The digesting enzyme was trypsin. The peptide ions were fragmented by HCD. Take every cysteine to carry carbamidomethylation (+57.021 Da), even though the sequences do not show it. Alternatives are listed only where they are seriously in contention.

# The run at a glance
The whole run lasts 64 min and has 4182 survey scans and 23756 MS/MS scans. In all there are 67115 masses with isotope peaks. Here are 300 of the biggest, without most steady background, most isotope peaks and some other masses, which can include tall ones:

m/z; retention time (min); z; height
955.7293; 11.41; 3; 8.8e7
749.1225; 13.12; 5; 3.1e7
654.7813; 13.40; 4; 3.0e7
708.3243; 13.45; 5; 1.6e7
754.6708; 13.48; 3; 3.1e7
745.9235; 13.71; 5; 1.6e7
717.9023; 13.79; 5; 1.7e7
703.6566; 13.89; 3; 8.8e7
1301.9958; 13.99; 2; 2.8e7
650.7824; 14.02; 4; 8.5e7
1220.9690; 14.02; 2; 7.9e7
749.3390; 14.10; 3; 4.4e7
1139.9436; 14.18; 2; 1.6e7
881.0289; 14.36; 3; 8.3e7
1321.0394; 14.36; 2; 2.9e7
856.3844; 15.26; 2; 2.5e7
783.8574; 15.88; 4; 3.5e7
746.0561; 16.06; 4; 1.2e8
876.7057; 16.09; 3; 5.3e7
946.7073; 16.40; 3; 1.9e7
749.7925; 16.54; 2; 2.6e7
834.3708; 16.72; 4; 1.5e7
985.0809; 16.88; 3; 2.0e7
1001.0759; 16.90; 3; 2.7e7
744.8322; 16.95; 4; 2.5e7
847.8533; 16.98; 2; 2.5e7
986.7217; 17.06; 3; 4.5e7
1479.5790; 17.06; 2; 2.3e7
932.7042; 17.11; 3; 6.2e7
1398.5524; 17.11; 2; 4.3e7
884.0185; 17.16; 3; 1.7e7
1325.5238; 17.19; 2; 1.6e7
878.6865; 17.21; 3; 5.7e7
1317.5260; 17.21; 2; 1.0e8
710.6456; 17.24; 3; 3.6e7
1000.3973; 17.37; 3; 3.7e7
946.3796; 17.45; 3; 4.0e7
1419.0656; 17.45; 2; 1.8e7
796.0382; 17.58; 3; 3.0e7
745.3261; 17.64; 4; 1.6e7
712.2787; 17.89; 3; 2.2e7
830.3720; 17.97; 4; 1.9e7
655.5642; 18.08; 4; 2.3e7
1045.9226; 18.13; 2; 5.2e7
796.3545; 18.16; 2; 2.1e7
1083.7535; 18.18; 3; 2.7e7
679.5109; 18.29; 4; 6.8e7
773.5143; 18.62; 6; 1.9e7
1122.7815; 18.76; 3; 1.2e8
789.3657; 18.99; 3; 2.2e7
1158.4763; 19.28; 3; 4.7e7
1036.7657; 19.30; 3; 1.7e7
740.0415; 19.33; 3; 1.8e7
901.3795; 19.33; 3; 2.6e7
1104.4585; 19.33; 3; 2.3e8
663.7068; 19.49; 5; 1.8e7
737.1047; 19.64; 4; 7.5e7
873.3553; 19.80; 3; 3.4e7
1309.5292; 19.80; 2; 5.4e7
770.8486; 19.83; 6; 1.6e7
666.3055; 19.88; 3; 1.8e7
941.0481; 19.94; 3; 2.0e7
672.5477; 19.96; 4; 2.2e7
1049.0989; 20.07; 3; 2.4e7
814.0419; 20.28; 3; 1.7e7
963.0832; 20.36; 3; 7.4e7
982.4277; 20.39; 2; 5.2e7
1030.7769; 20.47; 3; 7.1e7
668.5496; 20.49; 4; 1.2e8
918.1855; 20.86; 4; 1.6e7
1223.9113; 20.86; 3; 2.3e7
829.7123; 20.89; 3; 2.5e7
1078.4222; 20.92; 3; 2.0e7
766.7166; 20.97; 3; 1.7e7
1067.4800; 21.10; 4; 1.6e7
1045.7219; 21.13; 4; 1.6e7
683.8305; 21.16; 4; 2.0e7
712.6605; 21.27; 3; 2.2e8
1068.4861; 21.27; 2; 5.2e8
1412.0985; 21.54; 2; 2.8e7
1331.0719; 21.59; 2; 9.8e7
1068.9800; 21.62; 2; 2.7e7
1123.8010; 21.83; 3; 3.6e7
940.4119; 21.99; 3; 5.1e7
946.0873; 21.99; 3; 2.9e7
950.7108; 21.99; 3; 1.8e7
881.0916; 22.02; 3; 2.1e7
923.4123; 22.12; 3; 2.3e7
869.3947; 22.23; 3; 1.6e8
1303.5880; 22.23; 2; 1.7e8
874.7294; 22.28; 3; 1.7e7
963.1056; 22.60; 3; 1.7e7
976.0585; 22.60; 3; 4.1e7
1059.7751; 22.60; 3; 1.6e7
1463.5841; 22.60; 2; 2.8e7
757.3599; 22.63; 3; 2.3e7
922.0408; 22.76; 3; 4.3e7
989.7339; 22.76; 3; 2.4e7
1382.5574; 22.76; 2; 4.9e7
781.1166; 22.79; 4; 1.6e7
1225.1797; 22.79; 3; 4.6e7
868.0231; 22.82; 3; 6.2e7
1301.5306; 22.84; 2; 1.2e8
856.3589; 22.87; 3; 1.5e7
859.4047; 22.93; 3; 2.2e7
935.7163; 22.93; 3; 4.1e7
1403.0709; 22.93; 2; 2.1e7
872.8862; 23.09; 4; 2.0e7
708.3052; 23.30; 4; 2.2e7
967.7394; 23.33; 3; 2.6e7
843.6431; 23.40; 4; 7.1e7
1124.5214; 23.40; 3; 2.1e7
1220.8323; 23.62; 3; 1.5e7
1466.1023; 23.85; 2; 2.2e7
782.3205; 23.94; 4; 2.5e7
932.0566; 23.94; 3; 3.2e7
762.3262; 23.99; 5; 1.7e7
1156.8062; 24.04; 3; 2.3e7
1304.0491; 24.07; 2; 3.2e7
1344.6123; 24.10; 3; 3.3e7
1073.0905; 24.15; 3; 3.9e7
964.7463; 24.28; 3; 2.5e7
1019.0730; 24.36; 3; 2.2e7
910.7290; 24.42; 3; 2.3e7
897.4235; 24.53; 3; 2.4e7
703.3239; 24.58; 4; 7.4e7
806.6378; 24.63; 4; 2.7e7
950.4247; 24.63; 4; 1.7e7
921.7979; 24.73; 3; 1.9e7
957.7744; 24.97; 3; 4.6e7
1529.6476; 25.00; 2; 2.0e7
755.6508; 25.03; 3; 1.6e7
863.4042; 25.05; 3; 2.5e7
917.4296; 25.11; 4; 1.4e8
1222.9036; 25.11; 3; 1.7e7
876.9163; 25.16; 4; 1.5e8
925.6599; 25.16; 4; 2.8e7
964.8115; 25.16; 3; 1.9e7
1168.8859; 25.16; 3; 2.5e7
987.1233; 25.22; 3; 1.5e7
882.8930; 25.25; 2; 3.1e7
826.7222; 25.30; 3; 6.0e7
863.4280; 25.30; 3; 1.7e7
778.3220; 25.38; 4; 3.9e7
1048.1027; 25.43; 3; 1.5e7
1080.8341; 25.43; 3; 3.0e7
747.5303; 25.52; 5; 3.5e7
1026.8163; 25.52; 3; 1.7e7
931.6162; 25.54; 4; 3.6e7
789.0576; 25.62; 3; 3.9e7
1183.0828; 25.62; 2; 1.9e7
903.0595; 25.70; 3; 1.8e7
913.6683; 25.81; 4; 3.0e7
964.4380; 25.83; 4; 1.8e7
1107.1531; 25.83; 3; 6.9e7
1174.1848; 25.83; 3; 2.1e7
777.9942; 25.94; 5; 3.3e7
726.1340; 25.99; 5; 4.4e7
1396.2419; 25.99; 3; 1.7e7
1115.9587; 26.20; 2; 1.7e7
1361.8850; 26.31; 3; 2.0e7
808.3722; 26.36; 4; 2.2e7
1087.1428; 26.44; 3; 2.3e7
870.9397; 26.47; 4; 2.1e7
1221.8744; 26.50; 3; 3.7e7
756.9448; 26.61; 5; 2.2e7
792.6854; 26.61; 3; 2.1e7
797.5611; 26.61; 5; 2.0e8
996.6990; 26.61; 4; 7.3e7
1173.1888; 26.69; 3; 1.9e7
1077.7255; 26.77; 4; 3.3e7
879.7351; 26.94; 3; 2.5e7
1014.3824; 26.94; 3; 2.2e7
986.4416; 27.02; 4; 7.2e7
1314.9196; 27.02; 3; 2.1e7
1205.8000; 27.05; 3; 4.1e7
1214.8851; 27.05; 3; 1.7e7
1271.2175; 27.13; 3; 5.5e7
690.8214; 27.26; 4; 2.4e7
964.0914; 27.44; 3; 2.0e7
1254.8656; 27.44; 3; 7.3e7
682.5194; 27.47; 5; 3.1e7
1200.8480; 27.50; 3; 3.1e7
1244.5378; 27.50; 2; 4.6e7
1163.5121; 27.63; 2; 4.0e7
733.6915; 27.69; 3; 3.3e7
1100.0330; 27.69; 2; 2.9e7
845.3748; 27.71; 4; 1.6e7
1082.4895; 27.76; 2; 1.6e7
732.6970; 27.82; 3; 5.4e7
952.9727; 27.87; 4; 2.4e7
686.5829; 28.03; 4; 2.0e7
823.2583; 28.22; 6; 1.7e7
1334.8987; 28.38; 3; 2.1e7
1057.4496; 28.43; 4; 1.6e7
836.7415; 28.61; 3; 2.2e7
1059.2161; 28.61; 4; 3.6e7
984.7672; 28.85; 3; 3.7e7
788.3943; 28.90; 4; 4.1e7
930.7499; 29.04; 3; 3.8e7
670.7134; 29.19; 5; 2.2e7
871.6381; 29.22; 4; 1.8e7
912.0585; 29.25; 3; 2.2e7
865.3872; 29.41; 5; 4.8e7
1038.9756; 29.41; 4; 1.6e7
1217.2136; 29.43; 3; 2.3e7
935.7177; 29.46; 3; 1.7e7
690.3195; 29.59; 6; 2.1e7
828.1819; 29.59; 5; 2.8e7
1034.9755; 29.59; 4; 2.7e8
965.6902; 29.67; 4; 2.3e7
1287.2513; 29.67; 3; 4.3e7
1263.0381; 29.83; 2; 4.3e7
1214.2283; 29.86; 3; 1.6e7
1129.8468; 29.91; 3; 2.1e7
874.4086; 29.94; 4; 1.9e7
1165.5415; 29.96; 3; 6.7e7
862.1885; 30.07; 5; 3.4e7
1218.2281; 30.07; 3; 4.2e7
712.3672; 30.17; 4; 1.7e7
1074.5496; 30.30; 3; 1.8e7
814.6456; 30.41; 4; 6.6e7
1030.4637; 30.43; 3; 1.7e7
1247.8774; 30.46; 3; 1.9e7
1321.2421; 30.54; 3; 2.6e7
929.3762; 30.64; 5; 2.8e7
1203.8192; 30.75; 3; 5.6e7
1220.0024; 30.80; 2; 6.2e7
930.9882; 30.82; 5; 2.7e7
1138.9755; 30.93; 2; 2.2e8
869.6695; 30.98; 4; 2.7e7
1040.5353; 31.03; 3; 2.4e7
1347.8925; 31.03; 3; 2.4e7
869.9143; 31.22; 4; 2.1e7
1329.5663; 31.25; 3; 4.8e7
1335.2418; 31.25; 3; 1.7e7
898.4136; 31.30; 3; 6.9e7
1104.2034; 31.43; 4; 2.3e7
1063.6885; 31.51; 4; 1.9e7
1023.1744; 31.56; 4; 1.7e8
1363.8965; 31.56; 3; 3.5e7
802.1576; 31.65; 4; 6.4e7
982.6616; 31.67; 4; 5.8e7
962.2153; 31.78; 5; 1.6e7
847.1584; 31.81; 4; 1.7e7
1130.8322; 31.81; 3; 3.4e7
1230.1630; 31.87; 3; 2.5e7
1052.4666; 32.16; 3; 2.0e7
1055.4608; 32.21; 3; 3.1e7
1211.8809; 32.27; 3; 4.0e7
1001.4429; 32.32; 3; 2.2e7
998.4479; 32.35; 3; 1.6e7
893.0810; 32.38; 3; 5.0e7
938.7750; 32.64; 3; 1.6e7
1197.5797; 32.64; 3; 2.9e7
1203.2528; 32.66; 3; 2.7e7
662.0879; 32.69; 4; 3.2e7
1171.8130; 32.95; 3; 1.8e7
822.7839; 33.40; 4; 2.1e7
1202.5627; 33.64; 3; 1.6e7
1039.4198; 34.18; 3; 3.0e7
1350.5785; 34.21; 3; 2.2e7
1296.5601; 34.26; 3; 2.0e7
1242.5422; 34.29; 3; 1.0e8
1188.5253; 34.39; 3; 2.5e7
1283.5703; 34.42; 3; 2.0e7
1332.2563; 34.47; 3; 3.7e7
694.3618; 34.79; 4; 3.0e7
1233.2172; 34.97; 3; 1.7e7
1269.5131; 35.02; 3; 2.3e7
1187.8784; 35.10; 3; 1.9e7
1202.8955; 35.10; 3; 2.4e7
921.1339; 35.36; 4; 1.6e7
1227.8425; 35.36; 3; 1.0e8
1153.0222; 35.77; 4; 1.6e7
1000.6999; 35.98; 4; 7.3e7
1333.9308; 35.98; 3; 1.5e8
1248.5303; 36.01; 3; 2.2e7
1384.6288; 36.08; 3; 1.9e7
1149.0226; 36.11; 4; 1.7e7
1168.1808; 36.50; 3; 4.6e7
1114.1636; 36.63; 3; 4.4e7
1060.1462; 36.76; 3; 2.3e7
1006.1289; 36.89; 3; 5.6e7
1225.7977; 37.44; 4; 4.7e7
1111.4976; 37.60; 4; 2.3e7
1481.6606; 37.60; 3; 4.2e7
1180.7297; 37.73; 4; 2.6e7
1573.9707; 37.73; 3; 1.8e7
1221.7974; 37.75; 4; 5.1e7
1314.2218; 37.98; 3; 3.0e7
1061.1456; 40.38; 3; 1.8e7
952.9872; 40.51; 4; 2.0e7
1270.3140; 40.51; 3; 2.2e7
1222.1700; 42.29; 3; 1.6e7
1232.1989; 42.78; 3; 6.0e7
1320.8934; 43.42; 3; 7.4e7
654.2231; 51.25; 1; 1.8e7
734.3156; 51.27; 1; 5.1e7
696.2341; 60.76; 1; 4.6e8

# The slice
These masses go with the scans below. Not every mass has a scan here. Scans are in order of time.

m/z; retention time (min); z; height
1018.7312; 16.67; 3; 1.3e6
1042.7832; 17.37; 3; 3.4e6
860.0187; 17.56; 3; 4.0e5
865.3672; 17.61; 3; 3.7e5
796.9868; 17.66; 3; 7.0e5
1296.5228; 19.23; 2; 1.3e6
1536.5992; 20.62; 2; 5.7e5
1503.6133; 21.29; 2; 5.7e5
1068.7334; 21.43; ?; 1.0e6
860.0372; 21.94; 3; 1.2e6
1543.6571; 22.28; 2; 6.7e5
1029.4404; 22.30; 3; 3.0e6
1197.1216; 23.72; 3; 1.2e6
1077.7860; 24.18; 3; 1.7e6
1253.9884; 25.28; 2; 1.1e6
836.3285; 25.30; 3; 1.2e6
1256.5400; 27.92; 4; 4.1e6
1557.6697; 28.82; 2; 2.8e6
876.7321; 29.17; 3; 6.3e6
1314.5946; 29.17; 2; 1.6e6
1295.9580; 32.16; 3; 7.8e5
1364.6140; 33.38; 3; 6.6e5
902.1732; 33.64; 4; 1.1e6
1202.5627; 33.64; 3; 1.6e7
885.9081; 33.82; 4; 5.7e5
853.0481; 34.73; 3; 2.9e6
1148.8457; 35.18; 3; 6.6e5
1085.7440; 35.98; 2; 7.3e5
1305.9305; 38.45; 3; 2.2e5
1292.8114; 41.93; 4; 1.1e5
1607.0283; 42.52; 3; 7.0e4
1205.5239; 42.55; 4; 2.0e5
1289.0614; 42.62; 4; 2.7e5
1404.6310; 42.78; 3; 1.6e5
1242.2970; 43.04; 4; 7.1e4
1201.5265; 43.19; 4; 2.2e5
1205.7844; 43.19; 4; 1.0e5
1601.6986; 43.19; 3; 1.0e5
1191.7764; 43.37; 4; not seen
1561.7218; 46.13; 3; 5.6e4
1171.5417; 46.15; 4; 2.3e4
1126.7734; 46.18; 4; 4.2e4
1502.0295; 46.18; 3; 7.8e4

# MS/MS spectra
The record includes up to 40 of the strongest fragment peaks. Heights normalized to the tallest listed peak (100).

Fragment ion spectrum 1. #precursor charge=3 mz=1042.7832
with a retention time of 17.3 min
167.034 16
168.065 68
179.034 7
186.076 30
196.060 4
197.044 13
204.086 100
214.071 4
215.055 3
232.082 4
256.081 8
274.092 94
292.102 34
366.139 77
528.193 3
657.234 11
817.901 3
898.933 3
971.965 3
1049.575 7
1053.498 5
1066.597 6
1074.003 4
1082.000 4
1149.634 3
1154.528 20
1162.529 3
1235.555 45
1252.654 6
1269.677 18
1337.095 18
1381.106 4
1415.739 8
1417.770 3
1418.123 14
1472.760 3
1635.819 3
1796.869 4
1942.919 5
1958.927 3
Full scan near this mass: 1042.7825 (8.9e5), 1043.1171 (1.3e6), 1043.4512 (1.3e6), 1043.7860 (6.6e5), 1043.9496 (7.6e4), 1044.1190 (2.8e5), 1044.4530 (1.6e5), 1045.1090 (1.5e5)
Assigned peaks: none
Peptide call: not identified

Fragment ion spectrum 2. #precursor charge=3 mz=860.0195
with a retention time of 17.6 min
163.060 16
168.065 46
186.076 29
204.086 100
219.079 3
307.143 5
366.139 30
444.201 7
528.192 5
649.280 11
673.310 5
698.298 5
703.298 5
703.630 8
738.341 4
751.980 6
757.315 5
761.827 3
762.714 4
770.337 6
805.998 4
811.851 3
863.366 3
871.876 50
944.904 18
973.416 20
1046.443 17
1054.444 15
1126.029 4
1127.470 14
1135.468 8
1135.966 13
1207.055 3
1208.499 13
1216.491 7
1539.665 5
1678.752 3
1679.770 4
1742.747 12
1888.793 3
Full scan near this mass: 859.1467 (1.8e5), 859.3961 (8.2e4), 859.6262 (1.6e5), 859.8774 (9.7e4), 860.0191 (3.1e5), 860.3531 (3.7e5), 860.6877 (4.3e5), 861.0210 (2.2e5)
Assigned peaks: 307.143 y2 | 444.201 y3 | 673.310 y5 | 219.079 b2 | 1046.443 y8-H2O | 1216.491 b11-NH3 | 168.065 HexNAc-2H2O | 186.076 HexNAc-H2O | 204.086 HexNAc | 366.139 HexHexNAc | 528.192 Hex2HexNAc | 649.280 Y2³⁺ | 703.298 Y3³⁺ | 757.315 Y4³⁺ | 770.337 Y0²⁺ | 871.876 Y1²⁺ | 944.904 Y1+Fuc²⁺ | 973.416 Y2²⁺ | 1054.444 Y3²⁺ | 1135.468 Y4²⁺ | 1539.665 Y0 | 1742.747 Y1 | 1888.793 Y1+Fuc | 703.630 Y3³⁺ 13C | 1135.966 Y4²⁺ 13C
Peptide call: AM(+15.99)SGINN(+1038.38)YTQHCK
Match confidence: 90%

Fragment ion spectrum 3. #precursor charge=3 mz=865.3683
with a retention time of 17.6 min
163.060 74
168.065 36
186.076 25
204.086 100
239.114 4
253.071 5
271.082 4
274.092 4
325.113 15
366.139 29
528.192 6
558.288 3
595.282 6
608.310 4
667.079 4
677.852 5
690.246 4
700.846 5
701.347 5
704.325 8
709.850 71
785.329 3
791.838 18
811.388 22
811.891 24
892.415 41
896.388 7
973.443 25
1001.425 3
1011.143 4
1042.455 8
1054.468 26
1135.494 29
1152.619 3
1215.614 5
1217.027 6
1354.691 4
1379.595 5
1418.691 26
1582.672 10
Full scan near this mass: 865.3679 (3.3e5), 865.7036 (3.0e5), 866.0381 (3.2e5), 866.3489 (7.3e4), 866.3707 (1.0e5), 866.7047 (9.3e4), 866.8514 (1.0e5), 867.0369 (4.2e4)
Assigned peaks: none
Peptide call: unknown

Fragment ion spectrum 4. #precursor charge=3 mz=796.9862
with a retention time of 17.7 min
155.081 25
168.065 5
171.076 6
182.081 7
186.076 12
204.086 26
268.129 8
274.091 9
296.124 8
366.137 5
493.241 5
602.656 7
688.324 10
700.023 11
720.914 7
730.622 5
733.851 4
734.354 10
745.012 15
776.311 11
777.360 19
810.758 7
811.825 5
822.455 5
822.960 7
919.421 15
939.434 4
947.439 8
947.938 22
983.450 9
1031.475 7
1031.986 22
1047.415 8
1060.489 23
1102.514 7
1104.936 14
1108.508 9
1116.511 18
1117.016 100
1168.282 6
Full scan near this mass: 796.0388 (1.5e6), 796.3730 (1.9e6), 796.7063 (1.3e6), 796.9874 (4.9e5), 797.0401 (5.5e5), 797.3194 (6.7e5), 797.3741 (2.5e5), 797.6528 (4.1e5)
Assigned peaks: 182.081 y1 | 296.124 y2 | 776.311 b20²⁺ | 811.825 b21²⁺ | 1047.415 b28²⁺
Peptide call: TDNAGDQHGGGGGGGGGAGAAGGGGGGENY
Match confidence: 60%

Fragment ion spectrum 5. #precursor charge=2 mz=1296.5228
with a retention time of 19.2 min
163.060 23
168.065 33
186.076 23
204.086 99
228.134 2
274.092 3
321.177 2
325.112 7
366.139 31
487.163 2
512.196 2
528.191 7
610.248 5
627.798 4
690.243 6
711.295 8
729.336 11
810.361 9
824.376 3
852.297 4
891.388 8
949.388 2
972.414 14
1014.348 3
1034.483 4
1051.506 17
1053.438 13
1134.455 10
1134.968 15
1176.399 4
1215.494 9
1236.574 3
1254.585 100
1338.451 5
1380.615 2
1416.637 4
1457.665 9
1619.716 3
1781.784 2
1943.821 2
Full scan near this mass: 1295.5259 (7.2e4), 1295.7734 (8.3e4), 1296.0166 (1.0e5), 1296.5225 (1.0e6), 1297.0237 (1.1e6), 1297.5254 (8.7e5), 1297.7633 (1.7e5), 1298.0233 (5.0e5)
Assigned peaks: 321.177 y3 | 610.248 y5 | 711.295 y6 | 824.376 y7 | 228.134 b2 | 168.065 HexNAc-2H2O | 186.076 HexNAc-H2O | 204.086 HexNAc | 366.139 HexHexNAc | 528.191 Hex2HexNAc | 627.798 Y1²⁺ | 729.336 Y2²⁺ | 810.361 Y3²⁺ | 891.388 Y4²⁺ | 972.414 Y5²⁺ | 1051.506 Y0 | 1254.585 Y1 | 1457.665 Y2 | 1619.716 Y3 | 1943.821 Y5
Peptide call: LNITCESSK, glycosylated (about 1541 Da of glycan, composition uncertain)
Match confidence: 90%

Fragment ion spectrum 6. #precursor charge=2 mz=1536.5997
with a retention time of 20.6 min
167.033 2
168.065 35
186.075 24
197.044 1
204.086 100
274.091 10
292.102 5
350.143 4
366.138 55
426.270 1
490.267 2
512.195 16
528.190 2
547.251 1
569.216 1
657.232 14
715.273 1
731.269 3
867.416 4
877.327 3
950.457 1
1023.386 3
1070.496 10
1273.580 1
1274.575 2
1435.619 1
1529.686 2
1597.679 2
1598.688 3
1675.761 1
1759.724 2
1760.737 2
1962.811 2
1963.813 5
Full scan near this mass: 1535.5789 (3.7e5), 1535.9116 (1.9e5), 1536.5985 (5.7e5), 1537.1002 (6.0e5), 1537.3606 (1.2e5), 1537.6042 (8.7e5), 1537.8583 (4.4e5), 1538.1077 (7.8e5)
Assigned peaks: none
Peptide call: no peptide assigned

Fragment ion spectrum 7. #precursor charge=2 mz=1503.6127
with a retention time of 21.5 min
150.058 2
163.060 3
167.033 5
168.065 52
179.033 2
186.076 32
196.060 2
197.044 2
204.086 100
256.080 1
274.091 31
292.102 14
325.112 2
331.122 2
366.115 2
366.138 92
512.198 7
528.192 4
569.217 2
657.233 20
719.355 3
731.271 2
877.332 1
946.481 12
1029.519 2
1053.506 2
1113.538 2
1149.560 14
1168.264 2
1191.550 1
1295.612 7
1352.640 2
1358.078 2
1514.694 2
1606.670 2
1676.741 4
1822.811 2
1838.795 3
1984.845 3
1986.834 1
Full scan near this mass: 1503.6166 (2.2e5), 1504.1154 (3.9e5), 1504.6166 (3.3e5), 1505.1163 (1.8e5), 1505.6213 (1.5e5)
Assigned peaks: none
Peptide call: no confident match

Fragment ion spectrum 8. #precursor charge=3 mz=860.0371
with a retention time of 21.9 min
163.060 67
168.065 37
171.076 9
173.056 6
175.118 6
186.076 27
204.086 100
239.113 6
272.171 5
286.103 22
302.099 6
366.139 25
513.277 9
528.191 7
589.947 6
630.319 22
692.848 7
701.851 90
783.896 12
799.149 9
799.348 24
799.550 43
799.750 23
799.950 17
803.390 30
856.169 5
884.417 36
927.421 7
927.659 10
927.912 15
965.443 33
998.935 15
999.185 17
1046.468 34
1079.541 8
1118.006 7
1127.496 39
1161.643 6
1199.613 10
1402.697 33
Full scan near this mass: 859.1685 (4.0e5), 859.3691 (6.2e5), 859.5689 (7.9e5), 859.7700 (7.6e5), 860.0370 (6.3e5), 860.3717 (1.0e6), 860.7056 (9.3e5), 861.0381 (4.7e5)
Assigned peaks: none
Peptide call: no confident match

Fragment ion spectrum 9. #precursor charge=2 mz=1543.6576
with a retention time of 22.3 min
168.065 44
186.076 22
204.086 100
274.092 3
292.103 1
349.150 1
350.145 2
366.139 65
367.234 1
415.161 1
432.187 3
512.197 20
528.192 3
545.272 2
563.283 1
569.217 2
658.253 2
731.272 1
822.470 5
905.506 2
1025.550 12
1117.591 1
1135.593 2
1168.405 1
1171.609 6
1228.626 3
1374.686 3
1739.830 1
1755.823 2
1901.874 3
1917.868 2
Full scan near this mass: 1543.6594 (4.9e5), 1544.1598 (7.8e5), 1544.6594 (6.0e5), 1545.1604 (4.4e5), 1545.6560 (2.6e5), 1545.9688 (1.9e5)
Assigned peaks: 349.150 b3 | 563.283 b5 | 432.187 b4-H2O | 545.272 b5-H2O | 168.065 HexNAc-2H2O | 186.076 HexNAc-H2O | 204.086 HexNAc | 274.092 NeuAc-H2O | 292.103 NeuAc | 366.139 HexHexNAc | 512.197 HexHexNAcFuc | 528.192 Hex2HexNAc | 822.470 Y0 | 1025.550 Y1 | 1171.609 Y1+Fuc | 1228.626 Y2 | 1374.686 Y2+Fuc
Peptide call: AN(+2262.81)YTILK via the M+1 peak
Match confidence: 90%

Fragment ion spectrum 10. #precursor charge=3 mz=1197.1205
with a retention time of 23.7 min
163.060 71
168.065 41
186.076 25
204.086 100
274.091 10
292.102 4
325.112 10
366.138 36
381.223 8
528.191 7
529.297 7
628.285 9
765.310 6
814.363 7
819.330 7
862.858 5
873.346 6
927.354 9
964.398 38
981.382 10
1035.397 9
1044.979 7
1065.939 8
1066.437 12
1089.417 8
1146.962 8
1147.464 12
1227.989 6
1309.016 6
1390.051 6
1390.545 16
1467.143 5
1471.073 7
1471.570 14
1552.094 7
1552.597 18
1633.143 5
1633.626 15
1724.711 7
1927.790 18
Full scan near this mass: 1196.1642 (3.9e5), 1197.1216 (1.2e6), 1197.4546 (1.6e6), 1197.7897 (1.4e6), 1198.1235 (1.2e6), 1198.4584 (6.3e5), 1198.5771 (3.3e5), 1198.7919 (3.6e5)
Assigned peaks: 381.223 y3 | 628.285 y5 | 814.363 y6 | 168.065 HexNAc-2H2O | 186.076 HexNAc-H2O | 204.086 HexNAc | 366.138 HexHexNAc | 528.191 Hex2HexNAc | 862.858 Y0²⁺ | 964.398 Y1²⁺ | 1065.939 Y2²⁺ | 1146.962 Y3²⁺ | 1227.989 Y4²⁺ | 1309.016 Y5²⁺ | 1724.711 Y0 | 1927.790 Y1 | 1066.437 Y2²⁺ 13C | 1147.464 Y3²⁺ 13C
Peptide call: CSGNESYLWSCPHK plus an N-glycan near 1865 Da; its composition is open
Match confidence: 90%

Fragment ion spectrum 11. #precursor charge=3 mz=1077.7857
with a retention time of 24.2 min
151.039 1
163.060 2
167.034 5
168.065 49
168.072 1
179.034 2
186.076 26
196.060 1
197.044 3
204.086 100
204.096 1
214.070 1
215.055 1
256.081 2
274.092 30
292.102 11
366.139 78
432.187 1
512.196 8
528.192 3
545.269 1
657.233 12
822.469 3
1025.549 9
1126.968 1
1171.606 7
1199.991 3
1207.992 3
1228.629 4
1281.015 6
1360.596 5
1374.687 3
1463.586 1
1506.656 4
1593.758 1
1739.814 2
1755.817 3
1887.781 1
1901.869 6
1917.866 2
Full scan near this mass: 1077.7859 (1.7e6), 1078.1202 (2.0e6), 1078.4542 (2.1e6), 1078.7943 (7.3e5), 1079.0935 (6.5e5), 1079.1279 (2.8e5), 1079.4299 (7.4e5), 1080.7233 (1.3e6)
Assigned peaks: none
Peptide call: unidentified

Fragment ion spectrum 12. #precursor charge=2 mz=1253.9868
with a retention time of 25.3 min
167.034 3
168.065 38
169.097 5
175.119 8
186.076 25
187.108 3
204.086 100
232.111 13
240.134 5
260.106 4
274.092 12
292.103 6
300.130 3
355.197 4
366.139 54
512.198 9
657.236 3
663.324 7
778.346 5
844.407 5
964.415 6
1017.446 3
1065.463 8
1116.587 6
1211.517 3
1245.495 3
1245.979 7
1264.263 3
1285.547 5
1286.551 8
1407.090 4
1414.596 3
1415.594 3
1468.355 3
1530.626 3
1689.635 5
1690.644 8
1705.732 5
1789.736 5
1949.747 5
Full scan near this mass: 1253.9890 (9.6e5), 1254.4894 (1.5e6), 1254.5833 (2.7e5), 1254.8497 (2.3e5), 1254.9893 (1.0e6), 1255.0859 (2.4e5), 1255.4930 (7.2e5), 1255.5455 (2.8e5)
Assigned peaks: 175.119 y1 | 663.324 y5 | 778.346 y6 | 964.415 y8 | 1065.463 y9 | 1285.547 y11 | 1414.596 y12 | 1689.635 y14 | 260.106 b2 | 232.111 a2 | 1415.594 y12 13C | 1690.644 y14 13C
Peptide call: CVNGQCVCDEGYTGEDCSQLR
Match confidence: 90%

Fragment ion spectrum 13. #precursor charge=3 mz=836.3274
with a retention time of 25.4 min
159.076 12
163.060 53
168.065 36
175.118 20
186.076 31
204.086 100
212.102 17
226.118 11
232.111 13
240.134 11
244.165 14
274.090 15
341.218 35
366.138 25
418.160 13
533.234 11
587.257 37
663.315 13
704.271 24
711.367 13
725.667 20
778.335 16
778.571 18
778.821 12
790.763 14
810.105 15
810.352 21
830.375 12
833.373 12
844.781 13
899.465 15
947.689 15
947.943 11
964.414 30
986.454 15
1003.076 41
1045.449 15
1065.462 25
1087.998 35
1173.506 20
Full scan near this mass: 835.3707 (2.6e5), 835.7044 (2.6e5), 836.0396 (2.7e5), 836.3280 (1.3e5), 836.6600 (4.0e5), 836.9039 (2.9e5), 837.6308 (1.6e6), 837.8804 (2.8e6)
The same neutral mass as scan 12, at another charge and at about the same time. Recurring here: that scan's y1, y8 and y9.
Assigned peaks: 175.118 y1 | 964.414 y8 | 1065.462 y9 | 533.234 y9²⁺ | 232.111 a2
Peptide call: CVNGQCVCDEGYTGEDCSQLR
Match confidence: 60%

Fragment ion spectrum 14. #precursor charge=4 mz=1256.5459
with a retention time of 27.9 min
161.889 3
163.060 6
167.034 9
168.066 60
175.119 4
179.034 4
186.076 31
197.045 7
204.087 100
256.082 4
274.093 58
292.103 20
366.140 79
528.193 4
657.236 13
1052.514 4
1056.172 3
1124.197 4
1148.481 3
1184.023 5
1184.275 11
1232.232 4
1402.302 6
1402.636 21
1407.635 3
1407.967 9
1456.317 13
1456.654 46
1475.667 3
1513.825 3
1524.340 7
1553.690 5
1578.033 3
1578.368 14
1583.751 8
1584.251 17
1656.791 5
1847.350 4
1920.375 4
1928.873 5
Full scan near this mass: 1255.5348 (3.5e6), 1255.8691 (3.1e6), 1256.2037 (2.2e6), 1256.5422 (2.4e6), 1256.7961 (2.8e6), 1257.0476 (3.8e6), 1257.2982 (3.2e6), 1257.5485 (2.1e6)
Assigned peaks: none
Peptide call: unidentified

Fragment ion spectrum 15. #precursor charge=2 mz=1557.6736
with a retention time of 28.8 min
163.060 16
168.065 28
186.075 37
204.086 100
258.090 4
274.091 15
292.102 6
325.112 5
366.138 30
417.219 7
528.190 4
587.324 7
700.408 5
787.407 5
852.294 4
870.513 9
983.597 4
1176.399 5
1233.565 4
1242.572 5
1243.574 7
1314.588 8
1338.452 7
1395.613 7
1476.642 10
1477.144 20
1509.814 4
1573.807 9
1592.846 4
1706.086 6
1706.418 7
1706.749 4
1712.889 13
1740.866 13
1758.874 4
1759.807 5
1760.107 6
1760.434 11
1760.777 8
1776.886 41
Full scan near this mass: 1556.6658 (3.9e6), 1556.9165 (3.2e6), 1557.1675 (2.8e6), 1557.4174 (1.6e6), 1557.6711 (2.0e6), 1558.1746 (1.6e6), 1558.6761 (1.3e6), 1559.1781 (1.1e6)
Assigned peaks: 417.219 y3 | 587.324 y5 | 700.408 y6 | 870.513 y8 | 983.597 y9 | 168.065 HexNAc-2H2O | 186.075 HexNAc-H2O | 204.086 HexNAc | 366.138 HexHexNAc | 528.190 Hex2HexNAc | 787.407 Y0²⁺ | 1233.565 Y5²⁺ | 1573.807 Y0 | 1776.886 Y1
Peptide call: NM(+15.99)SNQLGLLAVNQR plus an N-glycan near 1541 Da; its composition is open
Match confidence: 90%

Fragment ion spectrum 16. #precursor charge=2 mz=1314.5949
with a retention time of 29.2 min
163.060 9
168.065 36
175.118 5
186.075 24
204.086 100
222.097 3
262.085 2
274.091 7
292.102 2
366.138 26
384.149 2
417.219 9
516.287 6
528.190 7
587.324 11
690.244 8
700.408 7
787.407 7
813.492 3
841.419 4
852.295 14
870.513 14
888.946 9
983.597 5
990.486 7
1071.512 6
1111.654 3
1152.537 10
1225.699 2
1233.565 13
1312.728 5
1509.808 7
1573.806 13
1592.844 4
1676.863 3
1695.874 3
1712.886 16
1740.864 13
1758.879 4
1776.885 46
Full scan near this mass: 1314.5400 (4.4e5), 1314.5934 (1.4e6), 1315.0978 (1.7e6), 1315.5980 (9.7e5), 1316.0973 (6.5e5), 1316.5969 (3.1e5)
Assigned peaks: 175.118 y1 | 417.219 y3 | 516.287 y4 | 587.324 y5 | 700.408 y6 | 813.492 y7 | 870.513 y8 | 983.597 y9 | 1111.654 y10 | 1225.699 y11 | 1312.728 y12 | 262.085 b2 | 168.065 HexNAc-2H2O | 186.075 HexNAc-H2O | 204.086 HexNAc | 366.138 HexHexNAc | 528.190 Hex2HexNAc | 787.407 Y0²⁺ | 888.946 Y1²⁺ | 990.486 Y2²⁺ | 1071.512 Y3²⁺ | 1152.537 Y4²⁺ | 1233.565 Y5²⁺ | 1573.806 Y0 | 1776.885 Y1
Peptide call: NM(+15.99)SNQLGLLAVNQR, glycosylated (about 1054 Da of glycan, composition uncertain)
Match confidence: 90%

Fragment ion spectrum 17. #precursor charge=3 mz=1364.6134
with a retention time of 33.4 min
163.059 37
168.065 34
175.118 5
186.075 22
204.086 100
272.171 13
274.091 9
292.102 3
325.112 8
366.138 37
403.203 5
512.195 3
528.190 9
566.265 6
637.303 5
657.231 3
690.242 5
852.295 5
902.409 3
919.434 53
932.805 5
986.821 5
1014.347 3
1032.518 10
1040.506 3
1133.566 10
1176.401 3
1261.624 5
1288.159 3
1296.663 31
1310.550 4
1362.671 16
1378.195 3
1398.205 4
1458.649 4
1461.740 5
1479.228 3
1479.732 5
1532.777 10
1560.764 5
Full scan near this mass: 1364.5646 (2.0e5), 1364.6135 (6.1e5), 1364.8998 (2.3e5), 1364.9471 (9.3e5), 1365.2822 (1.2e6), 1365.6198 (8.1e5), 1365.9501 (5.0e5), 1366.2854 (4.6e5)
Assigned peaks: 175.118 y1 | 403.203 y3 | 566.265 y4 | 637.303 y5 | 919.434 y8 | 1032.518 y9 | 1133.566 y10 | 1261.624 y11 | 1362.671 y12 | 1461.740 y13 | 1532.777 y14 | 902.409 y8-NH3 | 168.065 HexNAc-2H2O | 186.075 HexNAc-H2O | 204.086 HexNAc | 366.138 HexHexNAc | 528.190 Hex2HexNAc | 1040.506 Y4³⁺ | 1296.663 Y1²⁺ | 1398.205 Y2²⁺ | 1479.228 Y3²⁺ | 1479.732 Y3²⁺ 13C
Peptide call: VNLTTNTIAVTQTLPNAAYNNR, glycosylated (about 1703 Da of glycan, composition uncertain)
Match confidence: 90%

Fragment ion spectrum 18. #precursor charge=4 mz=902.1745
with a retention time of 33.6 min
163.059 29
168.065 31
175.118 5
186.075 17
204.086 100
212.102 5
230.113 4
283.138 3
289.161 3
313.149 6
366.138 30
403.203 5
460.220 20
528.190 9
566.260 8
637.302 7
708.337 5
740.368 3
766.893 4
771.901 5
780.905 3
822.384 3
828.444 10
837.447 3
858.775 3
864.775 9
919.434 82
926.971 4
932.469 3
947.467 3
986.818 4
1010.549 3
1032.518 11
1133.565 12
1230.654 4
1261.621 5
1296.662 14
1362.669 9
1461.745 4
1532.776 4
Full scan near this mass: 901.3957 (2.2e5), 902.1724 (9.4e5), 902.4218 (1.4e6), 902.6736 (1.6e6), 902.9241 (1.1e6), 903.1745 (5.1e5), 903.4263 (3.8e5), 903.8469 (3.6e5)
Assigned peaks: 175.118 y1 | 289.161 y2 | 403.203 y3 | 566.260 y4 | 637.302 y5 | 708.337 y6 | 822.384 y7 | 919.434 y8 | 460.220 y8²⁺ | 1032.518 y9 | 1133.565 y10 | 1261.621 y11 | 1362.669 y12 | 1461.745 y13 | 1532.776 y14 | 766.893 y14²⁺ | 1010.549 b10-NH3 | 168.065 HexNAc-2H2O | 186.075 HexNAc-H2O | 204.086 HexNAc | 366.138 HexHexNAc | 528.190 Hex2HexNAc | 864.775 Y1³⁺ | 932.469 Y2³⁺ | 1296.662 Y1²⁺ | 212.102 internal PN | 230.113 internal TQ | 283.138 internal PNA
Peptide call: VN(+1216.42)LTTNTIAVTQTLPNAAYNNR
Match confidence: 90%

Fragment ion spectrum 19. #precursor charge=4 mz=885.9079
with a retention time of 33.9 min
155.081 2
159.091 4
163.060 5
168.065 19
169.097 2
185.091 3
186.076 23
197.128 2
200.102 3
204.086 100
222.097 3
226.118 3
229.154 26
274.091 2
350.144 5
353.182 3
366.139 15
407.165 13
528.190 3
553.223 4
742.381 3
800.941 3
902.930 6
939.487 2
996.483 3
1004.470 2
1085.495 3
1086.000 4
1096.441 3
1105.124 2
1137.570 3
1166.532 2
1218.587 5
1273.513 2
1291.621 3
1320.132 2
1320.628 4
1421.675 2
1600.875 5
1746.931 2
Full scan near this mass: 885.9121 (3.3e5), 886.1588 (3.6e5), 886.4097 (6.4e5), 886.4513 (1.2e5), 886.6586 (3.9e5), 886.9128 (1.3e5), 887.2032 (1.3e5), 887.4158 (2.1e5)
Assigned peaks: none
Peptide call: unidentified

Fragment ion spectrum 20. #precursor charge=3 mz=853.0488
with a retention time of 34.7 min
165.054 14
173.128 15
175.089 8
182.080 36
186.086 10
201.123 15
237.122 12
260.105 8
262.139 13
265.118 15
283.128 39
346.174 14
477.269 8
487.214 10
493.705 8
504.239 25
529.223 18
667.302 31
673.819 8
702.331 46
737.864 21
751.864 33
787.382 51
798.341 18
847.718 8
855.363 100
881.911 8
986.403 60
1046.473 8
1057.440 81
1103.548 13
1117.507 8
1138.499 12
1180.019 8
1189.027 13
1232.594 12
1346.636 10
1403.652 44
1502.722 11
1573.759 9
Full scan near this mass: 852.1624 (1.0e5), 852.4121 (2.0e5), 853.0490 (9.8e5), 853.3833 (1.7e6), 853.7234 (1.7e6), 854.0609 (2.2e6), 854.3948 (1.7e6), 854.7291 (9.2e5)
Assigned peaks: 182.080 y1 | 283.128 y2 | 186.086 b2 | 265.118 y2-H2O | 1046.473 y20-H2O²⁺ | 881.911 b18-NH3²⁺ | 1180.019 b23-NH3²⁺
Peptide call: GQYVHTGSSGAASTQSLFTACYTY
Match confidence: 60%

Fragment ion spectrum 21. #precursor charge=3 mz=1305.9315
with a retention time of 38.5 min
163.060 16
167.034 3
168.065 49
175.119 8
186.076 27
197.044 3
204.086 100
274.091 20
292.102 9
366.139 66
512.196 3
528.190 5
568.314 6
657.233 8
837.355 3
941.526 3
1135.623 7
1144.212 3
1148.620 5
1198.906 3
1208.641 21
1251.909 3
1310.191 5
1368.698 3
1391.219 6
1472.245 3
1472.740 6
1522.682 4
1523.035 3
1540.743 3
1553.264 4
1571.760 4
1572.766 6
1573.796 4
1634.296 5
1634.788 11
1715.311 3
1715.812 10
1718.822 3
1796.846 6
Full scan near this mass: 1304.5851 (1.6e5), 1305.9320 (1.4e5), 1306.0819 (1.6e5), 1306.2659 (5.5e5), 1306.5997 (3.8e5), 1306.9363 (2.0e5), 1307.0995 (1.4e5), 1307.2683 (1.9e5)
Assigned peaks: none
Peptide call: no confident match

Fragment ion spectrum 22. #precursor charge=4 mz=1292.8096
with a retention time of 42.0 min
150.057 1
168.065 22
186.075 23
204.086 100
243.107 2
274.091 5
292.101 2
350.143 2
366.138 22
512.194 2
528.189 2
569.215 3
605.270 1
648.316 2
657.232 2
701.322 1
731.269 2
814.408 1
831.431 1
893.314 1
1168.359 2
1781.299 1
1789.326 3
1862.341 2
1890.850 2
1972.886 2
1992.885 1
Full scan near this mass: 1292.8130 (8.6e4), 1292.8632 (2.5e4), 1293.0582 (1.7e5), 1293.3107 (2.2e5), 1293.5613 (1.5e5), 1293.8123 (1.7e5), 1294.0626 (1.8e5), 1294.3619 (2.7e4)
Assigned peaks: none
Peptide call: no confident match

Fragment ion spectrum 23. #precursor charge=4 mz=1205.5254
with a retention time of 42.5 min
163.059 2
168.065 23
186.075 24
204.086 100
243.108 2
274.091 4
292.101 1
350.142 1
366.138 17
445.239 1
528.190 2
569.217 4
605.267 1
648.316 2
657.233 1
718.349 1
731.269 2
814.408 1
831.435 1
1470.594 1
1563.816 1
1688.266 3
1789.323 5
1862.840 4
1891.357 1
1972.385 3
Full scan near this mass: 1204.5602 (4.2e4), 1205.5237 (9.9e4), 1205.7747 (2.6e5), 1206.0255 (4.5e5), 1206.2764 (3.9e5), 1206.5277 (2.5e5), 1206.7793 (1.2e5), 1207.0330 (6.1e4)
Assigned peaks: none
Peptide call: unassigned

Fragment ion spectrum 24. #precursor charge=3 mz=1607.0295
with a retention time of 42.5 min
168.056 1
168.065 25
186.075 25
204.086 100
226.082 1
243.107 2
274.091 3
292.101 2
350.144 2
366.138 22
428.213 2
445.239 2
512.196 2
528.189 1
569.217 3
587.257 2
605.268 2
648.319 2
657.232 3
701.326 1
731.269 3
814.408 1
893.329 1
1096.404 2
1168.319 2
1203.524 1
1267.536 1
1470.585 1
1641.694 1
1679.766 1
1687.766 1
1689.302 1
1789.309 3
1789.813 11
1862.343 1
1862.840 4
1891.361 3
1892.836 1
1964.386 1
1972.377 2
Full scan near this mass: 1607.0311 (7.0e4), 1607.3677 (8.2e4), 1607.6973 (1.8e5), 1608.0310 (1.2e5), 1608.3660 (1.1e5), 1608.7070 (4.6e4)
Assigned peaks: none
Peptide call: unknown

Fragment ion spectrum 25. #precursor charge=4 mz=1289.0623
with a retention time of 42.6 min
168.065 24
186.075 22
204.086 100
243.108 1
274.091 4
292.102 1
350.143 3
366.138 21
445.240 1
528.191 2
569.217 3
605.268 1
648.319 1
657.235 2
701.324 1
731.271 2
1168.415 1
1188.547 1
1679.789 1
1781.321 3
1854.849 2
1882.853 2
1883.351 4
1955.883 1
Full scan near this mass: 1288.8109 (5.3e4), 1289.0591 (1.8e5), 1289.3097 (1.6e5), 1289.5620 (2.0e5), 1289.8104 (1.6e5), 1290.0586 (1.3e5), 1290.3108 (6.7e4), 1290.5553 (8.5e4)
Assigned peaks: none
Peptide call: unknown

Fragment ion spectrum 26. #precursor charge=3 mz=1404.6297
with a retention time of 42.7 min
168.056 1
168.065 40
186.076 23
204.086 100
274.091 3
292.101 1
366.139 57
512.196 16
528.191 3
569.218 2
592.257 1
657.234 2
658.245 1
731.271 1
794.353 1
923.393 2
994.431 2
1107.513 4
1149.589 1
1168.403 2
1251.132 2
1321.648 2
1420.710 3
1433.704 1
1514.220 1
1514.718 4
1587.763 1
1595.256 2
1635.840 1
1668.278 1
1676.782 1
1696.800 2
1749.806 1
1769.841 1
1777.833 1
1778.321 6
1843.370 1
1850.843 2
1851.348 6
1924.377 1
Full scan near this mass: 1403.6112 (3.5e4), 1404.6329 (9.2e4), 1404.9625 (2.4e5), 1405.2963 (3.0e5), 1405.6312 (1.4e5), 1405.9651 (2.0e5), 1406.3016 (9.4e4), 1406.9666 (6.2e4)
Assigned peaks: none
Peptide call: no reliable match

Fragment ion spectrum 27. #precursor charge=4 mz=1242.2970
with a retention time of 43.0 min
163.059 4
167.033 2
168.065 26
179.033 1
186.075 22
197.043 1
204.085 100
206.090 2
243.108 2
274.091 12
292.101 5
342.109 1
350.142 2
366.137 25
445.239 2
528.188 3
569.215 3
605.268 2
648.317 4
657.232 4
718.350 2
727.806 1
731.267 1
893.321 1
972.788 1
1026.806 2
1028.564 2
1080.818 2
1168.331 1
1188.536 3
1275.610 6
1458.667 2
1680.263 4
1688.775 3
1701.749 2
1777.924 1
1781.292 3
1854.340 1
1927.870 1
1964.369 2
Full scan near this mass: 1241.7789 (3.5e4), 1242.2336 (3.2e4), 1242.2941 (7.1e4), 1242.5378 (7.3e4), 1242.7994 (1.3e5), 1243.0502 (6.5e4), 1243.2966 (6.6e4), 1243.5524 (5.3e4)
Assigned peaks: none
Peptide call: no confident match

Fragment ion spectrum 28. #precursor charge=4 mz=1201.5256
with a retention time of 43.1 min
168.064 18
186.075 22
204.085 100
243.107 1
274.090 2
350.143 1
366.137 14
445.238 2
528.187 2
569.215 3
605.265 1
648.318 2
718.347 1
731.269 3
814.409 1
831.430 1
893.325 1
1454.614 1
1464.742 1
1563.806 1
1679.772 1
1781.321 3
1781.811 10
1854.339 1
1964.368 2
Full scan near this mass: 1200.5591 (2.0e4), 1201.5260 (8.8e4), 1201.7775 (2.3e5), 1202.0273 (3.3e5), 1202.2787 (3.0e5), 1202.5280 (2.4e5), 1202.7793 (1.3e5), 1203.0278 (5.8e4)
Assigned peaks: 445.238 y4 | 243.107 b2 | 605.265 b5 | 718.347 b6 | 831.430 b7 | 1464.742 b13 | 1563.806 b14 | 814.409 b7-NH3 | 168.064 HexNAc-2H2O | 186.075 HexNAc-H2O | 204.085 HexNAc | 366.137 HexHexNAc | 528.187 Hex2HexNAc | 1679.772 Y1²⁺ | 1781.321 Y2²⁺ | 1854.339 Y2+Fuc²⁺ | 1781.811 Y2²⁺ 13C
Peptide call: NQNTFLLTTFANVVNVCGNPNMTCPSNK with an N-glycan of about 1648 Da, composition not settled
Match confidence: 90%

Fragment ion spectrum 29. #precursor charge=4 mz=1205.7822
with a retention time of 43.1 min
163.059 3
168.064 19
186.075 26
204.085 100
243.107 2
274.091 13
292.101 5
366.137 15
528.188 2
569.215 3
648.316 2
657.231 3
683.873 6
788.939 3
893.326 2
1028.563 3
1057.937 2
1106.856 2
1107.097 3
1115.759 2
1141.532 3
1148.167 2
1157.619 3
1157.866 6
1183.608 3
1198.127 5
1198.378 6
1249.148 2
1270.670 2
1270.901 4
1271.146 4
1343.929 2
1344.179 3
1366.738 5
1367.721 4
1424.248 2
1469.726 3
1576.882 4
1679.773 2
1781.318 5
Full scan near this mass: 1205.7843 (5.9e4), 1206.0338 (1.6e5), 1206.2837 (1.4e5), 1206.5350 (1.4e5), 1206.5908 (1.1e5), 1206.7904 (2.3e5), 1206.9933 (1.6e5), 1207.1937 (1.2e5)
Assigned peaks: none
Peptide call: unassigned

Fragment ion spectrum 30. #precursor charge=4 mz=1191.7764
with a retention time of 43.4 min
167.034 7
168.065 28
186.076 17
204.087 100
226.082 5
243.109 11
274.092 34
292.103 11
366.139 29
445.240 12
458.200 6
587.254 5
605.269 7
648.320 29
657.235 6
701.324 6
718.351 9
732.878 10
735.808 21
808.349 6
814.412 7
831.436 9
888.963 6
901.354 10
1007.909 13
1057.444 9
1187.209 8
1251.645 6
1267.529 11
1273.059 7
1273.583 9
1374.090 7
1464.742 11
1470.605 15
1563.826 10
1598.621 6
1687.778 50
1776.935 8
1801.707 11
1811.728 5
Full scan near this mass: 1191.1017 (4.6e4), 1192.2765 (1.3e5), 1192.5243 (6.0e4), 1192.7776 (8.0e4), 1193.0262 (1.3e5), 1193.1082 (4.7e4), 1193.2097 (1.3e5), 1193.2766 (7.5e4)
Assigned peaks: none
Peptide call: no confident match

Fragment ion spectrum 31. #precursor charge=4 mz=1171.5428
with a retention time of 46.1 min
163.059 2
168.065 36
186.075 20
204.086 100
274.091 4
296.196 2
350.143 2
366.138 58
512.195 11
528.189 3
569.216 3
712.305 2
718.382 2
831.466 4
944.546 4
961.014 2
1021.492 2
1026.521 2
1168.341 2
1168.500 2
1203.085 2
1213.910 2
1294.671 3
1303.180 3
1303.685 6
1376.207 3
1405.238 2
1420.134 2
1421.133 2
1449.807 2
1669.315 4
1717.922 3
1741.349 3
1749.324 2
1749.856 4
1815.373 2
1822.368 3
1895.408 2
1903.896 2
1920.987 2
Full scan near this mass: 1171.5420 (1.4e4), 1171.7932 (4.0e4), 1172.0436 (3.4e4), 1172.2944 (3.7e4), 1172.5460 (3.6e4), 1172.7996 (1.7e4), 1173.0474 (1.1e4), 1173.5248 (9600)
Assigned peaks: 718.382 y6 | 831.466 y7 | 944.546 y8 | 1449.807 y13 | 1717.922 y16 | 296.196 b3-H2O | 168.065 HexNAc-2H2O | 186.075 HexNAc-H2O | 204.086 HexNAc | 366.138 HexHexNAc | 512.195 HexHexNAcFuc | 528.189 Hex2HexNAc | 1303.180 Y1²⁺ | 1376.207 Y1+Fuc²⁺ | 1303.685 Y1²⁺ 13C
Peptide call: LSLLEEPGNGTFTVILNQLTSR carrying about 2280 Da of N-glycan of unsettled composition, taking the precursor as the M+1 isotope peak
Match confidence: 90%

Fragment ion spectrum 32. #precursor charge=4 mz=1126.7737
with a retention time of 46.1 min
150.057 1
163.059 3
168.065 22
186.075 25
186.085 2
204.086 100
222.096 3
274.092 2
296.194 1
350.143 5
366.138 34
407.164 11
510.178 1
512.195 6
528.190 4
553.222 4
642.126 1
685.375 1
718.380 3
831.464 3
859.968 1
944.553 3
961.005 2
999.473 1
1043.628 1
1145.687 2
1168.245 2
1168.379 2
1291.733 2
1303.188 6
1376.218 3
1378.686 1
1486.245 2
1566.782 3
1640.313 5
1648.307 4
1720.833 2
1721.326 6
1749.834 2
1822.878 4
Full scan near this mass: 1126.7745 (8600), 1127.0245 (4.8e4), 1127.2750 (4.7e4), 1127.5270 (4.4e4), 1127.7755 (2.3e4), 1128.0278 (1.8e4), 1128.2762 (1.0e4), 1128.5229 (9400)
Assigned peaks: 718.380 y6 | 831.464 y7 | 944.553 y8 | 1043.628 y9 | 1291.733 y11 | 685.375 b6 | 296.194 b3-H2O | 168.065 HexNAc-2H2O | 186.075 HexNAc-H2O | 204.086 HexNAc | 366.138 HexHexNAc | 512.195 HexHexNAcFuc | 528.190 Hex2HexNAc | 1303.188 Y1²⁺ | 1376.218 Y1+Fuc²⁺ | 1566.782 Y4²⁺
Peptide call: LSLLEEPGNGTFTVILNQLTSR with an N-glycan of about 2102 Da, composition not settled
Match confidence: 90%

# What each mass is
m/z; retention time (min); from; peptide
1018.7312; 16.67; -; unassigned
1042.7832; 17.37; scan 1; unassigned
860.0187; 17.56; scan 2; AM(+15.99)SGINN(+1038.38)YTQHCK
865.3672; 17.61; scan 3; unassigned
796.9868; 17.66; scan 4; TDNAGDQHGGGGGGGGGAGAAGGGGGGENY (uncertain)
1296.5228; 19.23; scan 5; LNITCESSK carrying about 1541 Da of N-glycan of unsettled composition
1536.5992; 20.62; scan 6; unassigned
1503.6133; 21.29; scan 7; unassigned
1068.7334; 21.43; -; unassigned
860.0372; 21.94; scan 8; unassigned
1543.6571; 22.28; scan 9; AN(+2262.81)YTILK via the M+1 peak
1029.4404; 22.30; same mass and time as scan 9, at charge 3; AN(+2262.81)YTILK via the M+1 peak
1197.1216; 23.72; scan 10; CSGNESYLWSCPHK, glycosylated (about 1865 Da of glycan, composition uncertain)
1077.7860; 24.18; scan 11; unassigned
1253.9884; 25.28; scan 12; CVNGQCVCDEGYTGEDCSQLR
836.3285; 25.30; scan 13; CVNGQCVCDEGYTGEDCSQLR (uncertain)
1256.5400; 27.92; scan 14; unassigned
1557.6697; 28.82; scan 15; NM(+15.99)SNQLGLLAVNQR, glycosylated (about 1541 Da of glycan, composition uncertain)
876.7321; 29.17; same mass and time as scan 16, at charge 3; NM(+15.99)SNQLGLLAVNQR plus an N-glycan near 1054 Da; its composition is open
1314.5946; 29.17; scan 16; NM(+15.99)SNQLGLLAVNQR plus an N-glycan near 1054 Da; its composition is open
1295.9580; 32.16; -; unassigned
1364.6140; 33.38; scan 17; VNLTTNTIAVTQTLPNAAYNNR with an N-glycan of about 1703 Da, composition not settled
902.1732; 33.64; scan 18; VN(+1216.42)LTTNTIAVTQTLPNAAYNNR
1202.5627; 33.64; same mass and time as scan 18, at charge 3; VN(+1216.42)LTTNTIAVTQTLPNAAYNNR
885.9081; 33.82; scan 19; unassigned
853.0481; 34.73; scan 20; GQYVHTGSSGAASTQSLFTACYTY (uncertain)
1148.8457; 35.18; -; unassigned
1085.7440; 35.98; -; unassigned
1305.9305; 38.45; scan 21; unassigned
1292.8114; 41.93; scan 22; unassigned
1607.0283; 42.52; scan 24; unassigned
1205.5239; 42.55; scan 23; unassigned
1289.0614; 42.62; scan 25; unassigned
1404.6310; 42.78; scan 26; unassigned
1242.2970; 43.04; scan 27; unassigned
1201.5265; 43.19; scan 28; NQNTFLLTTFANVVNVCGNPNMTCPSNK carrying about 1648 Da of N-glycan of unsettled composition
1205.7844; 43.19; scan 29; unassigned
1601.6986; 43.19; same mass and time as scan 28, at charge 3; NQNTFLLTTFANVVNVCGNPNMTCPSNK carrying about 1648 Da of N-glycan of unsettled composition
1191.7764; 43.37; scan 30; unassigned
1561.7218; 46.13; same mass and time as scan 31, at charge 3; LSLLEEPGNGTFTVILNQLTSR with an N-glycan of about 2280 Da, composition not settled, taking the precursor as the M+1 isotope peak
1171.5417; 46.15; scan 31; LSLLEEPGNGTFTVILNQLTSR carrying about 2280 Da of N-glycan of unsettled composition, taking the precursor as the M+1 isotope peak
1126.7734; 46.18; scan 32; LSLLEEPGNGTFTVILNQLTSR, glycosylated (about 2102 Da of glycan, composition uncertain)
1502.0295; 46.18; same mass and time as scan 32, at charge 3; LSLLEEPGNGTFTVILNQLTSR plus an N-glycan near 2102 Da; its composition is open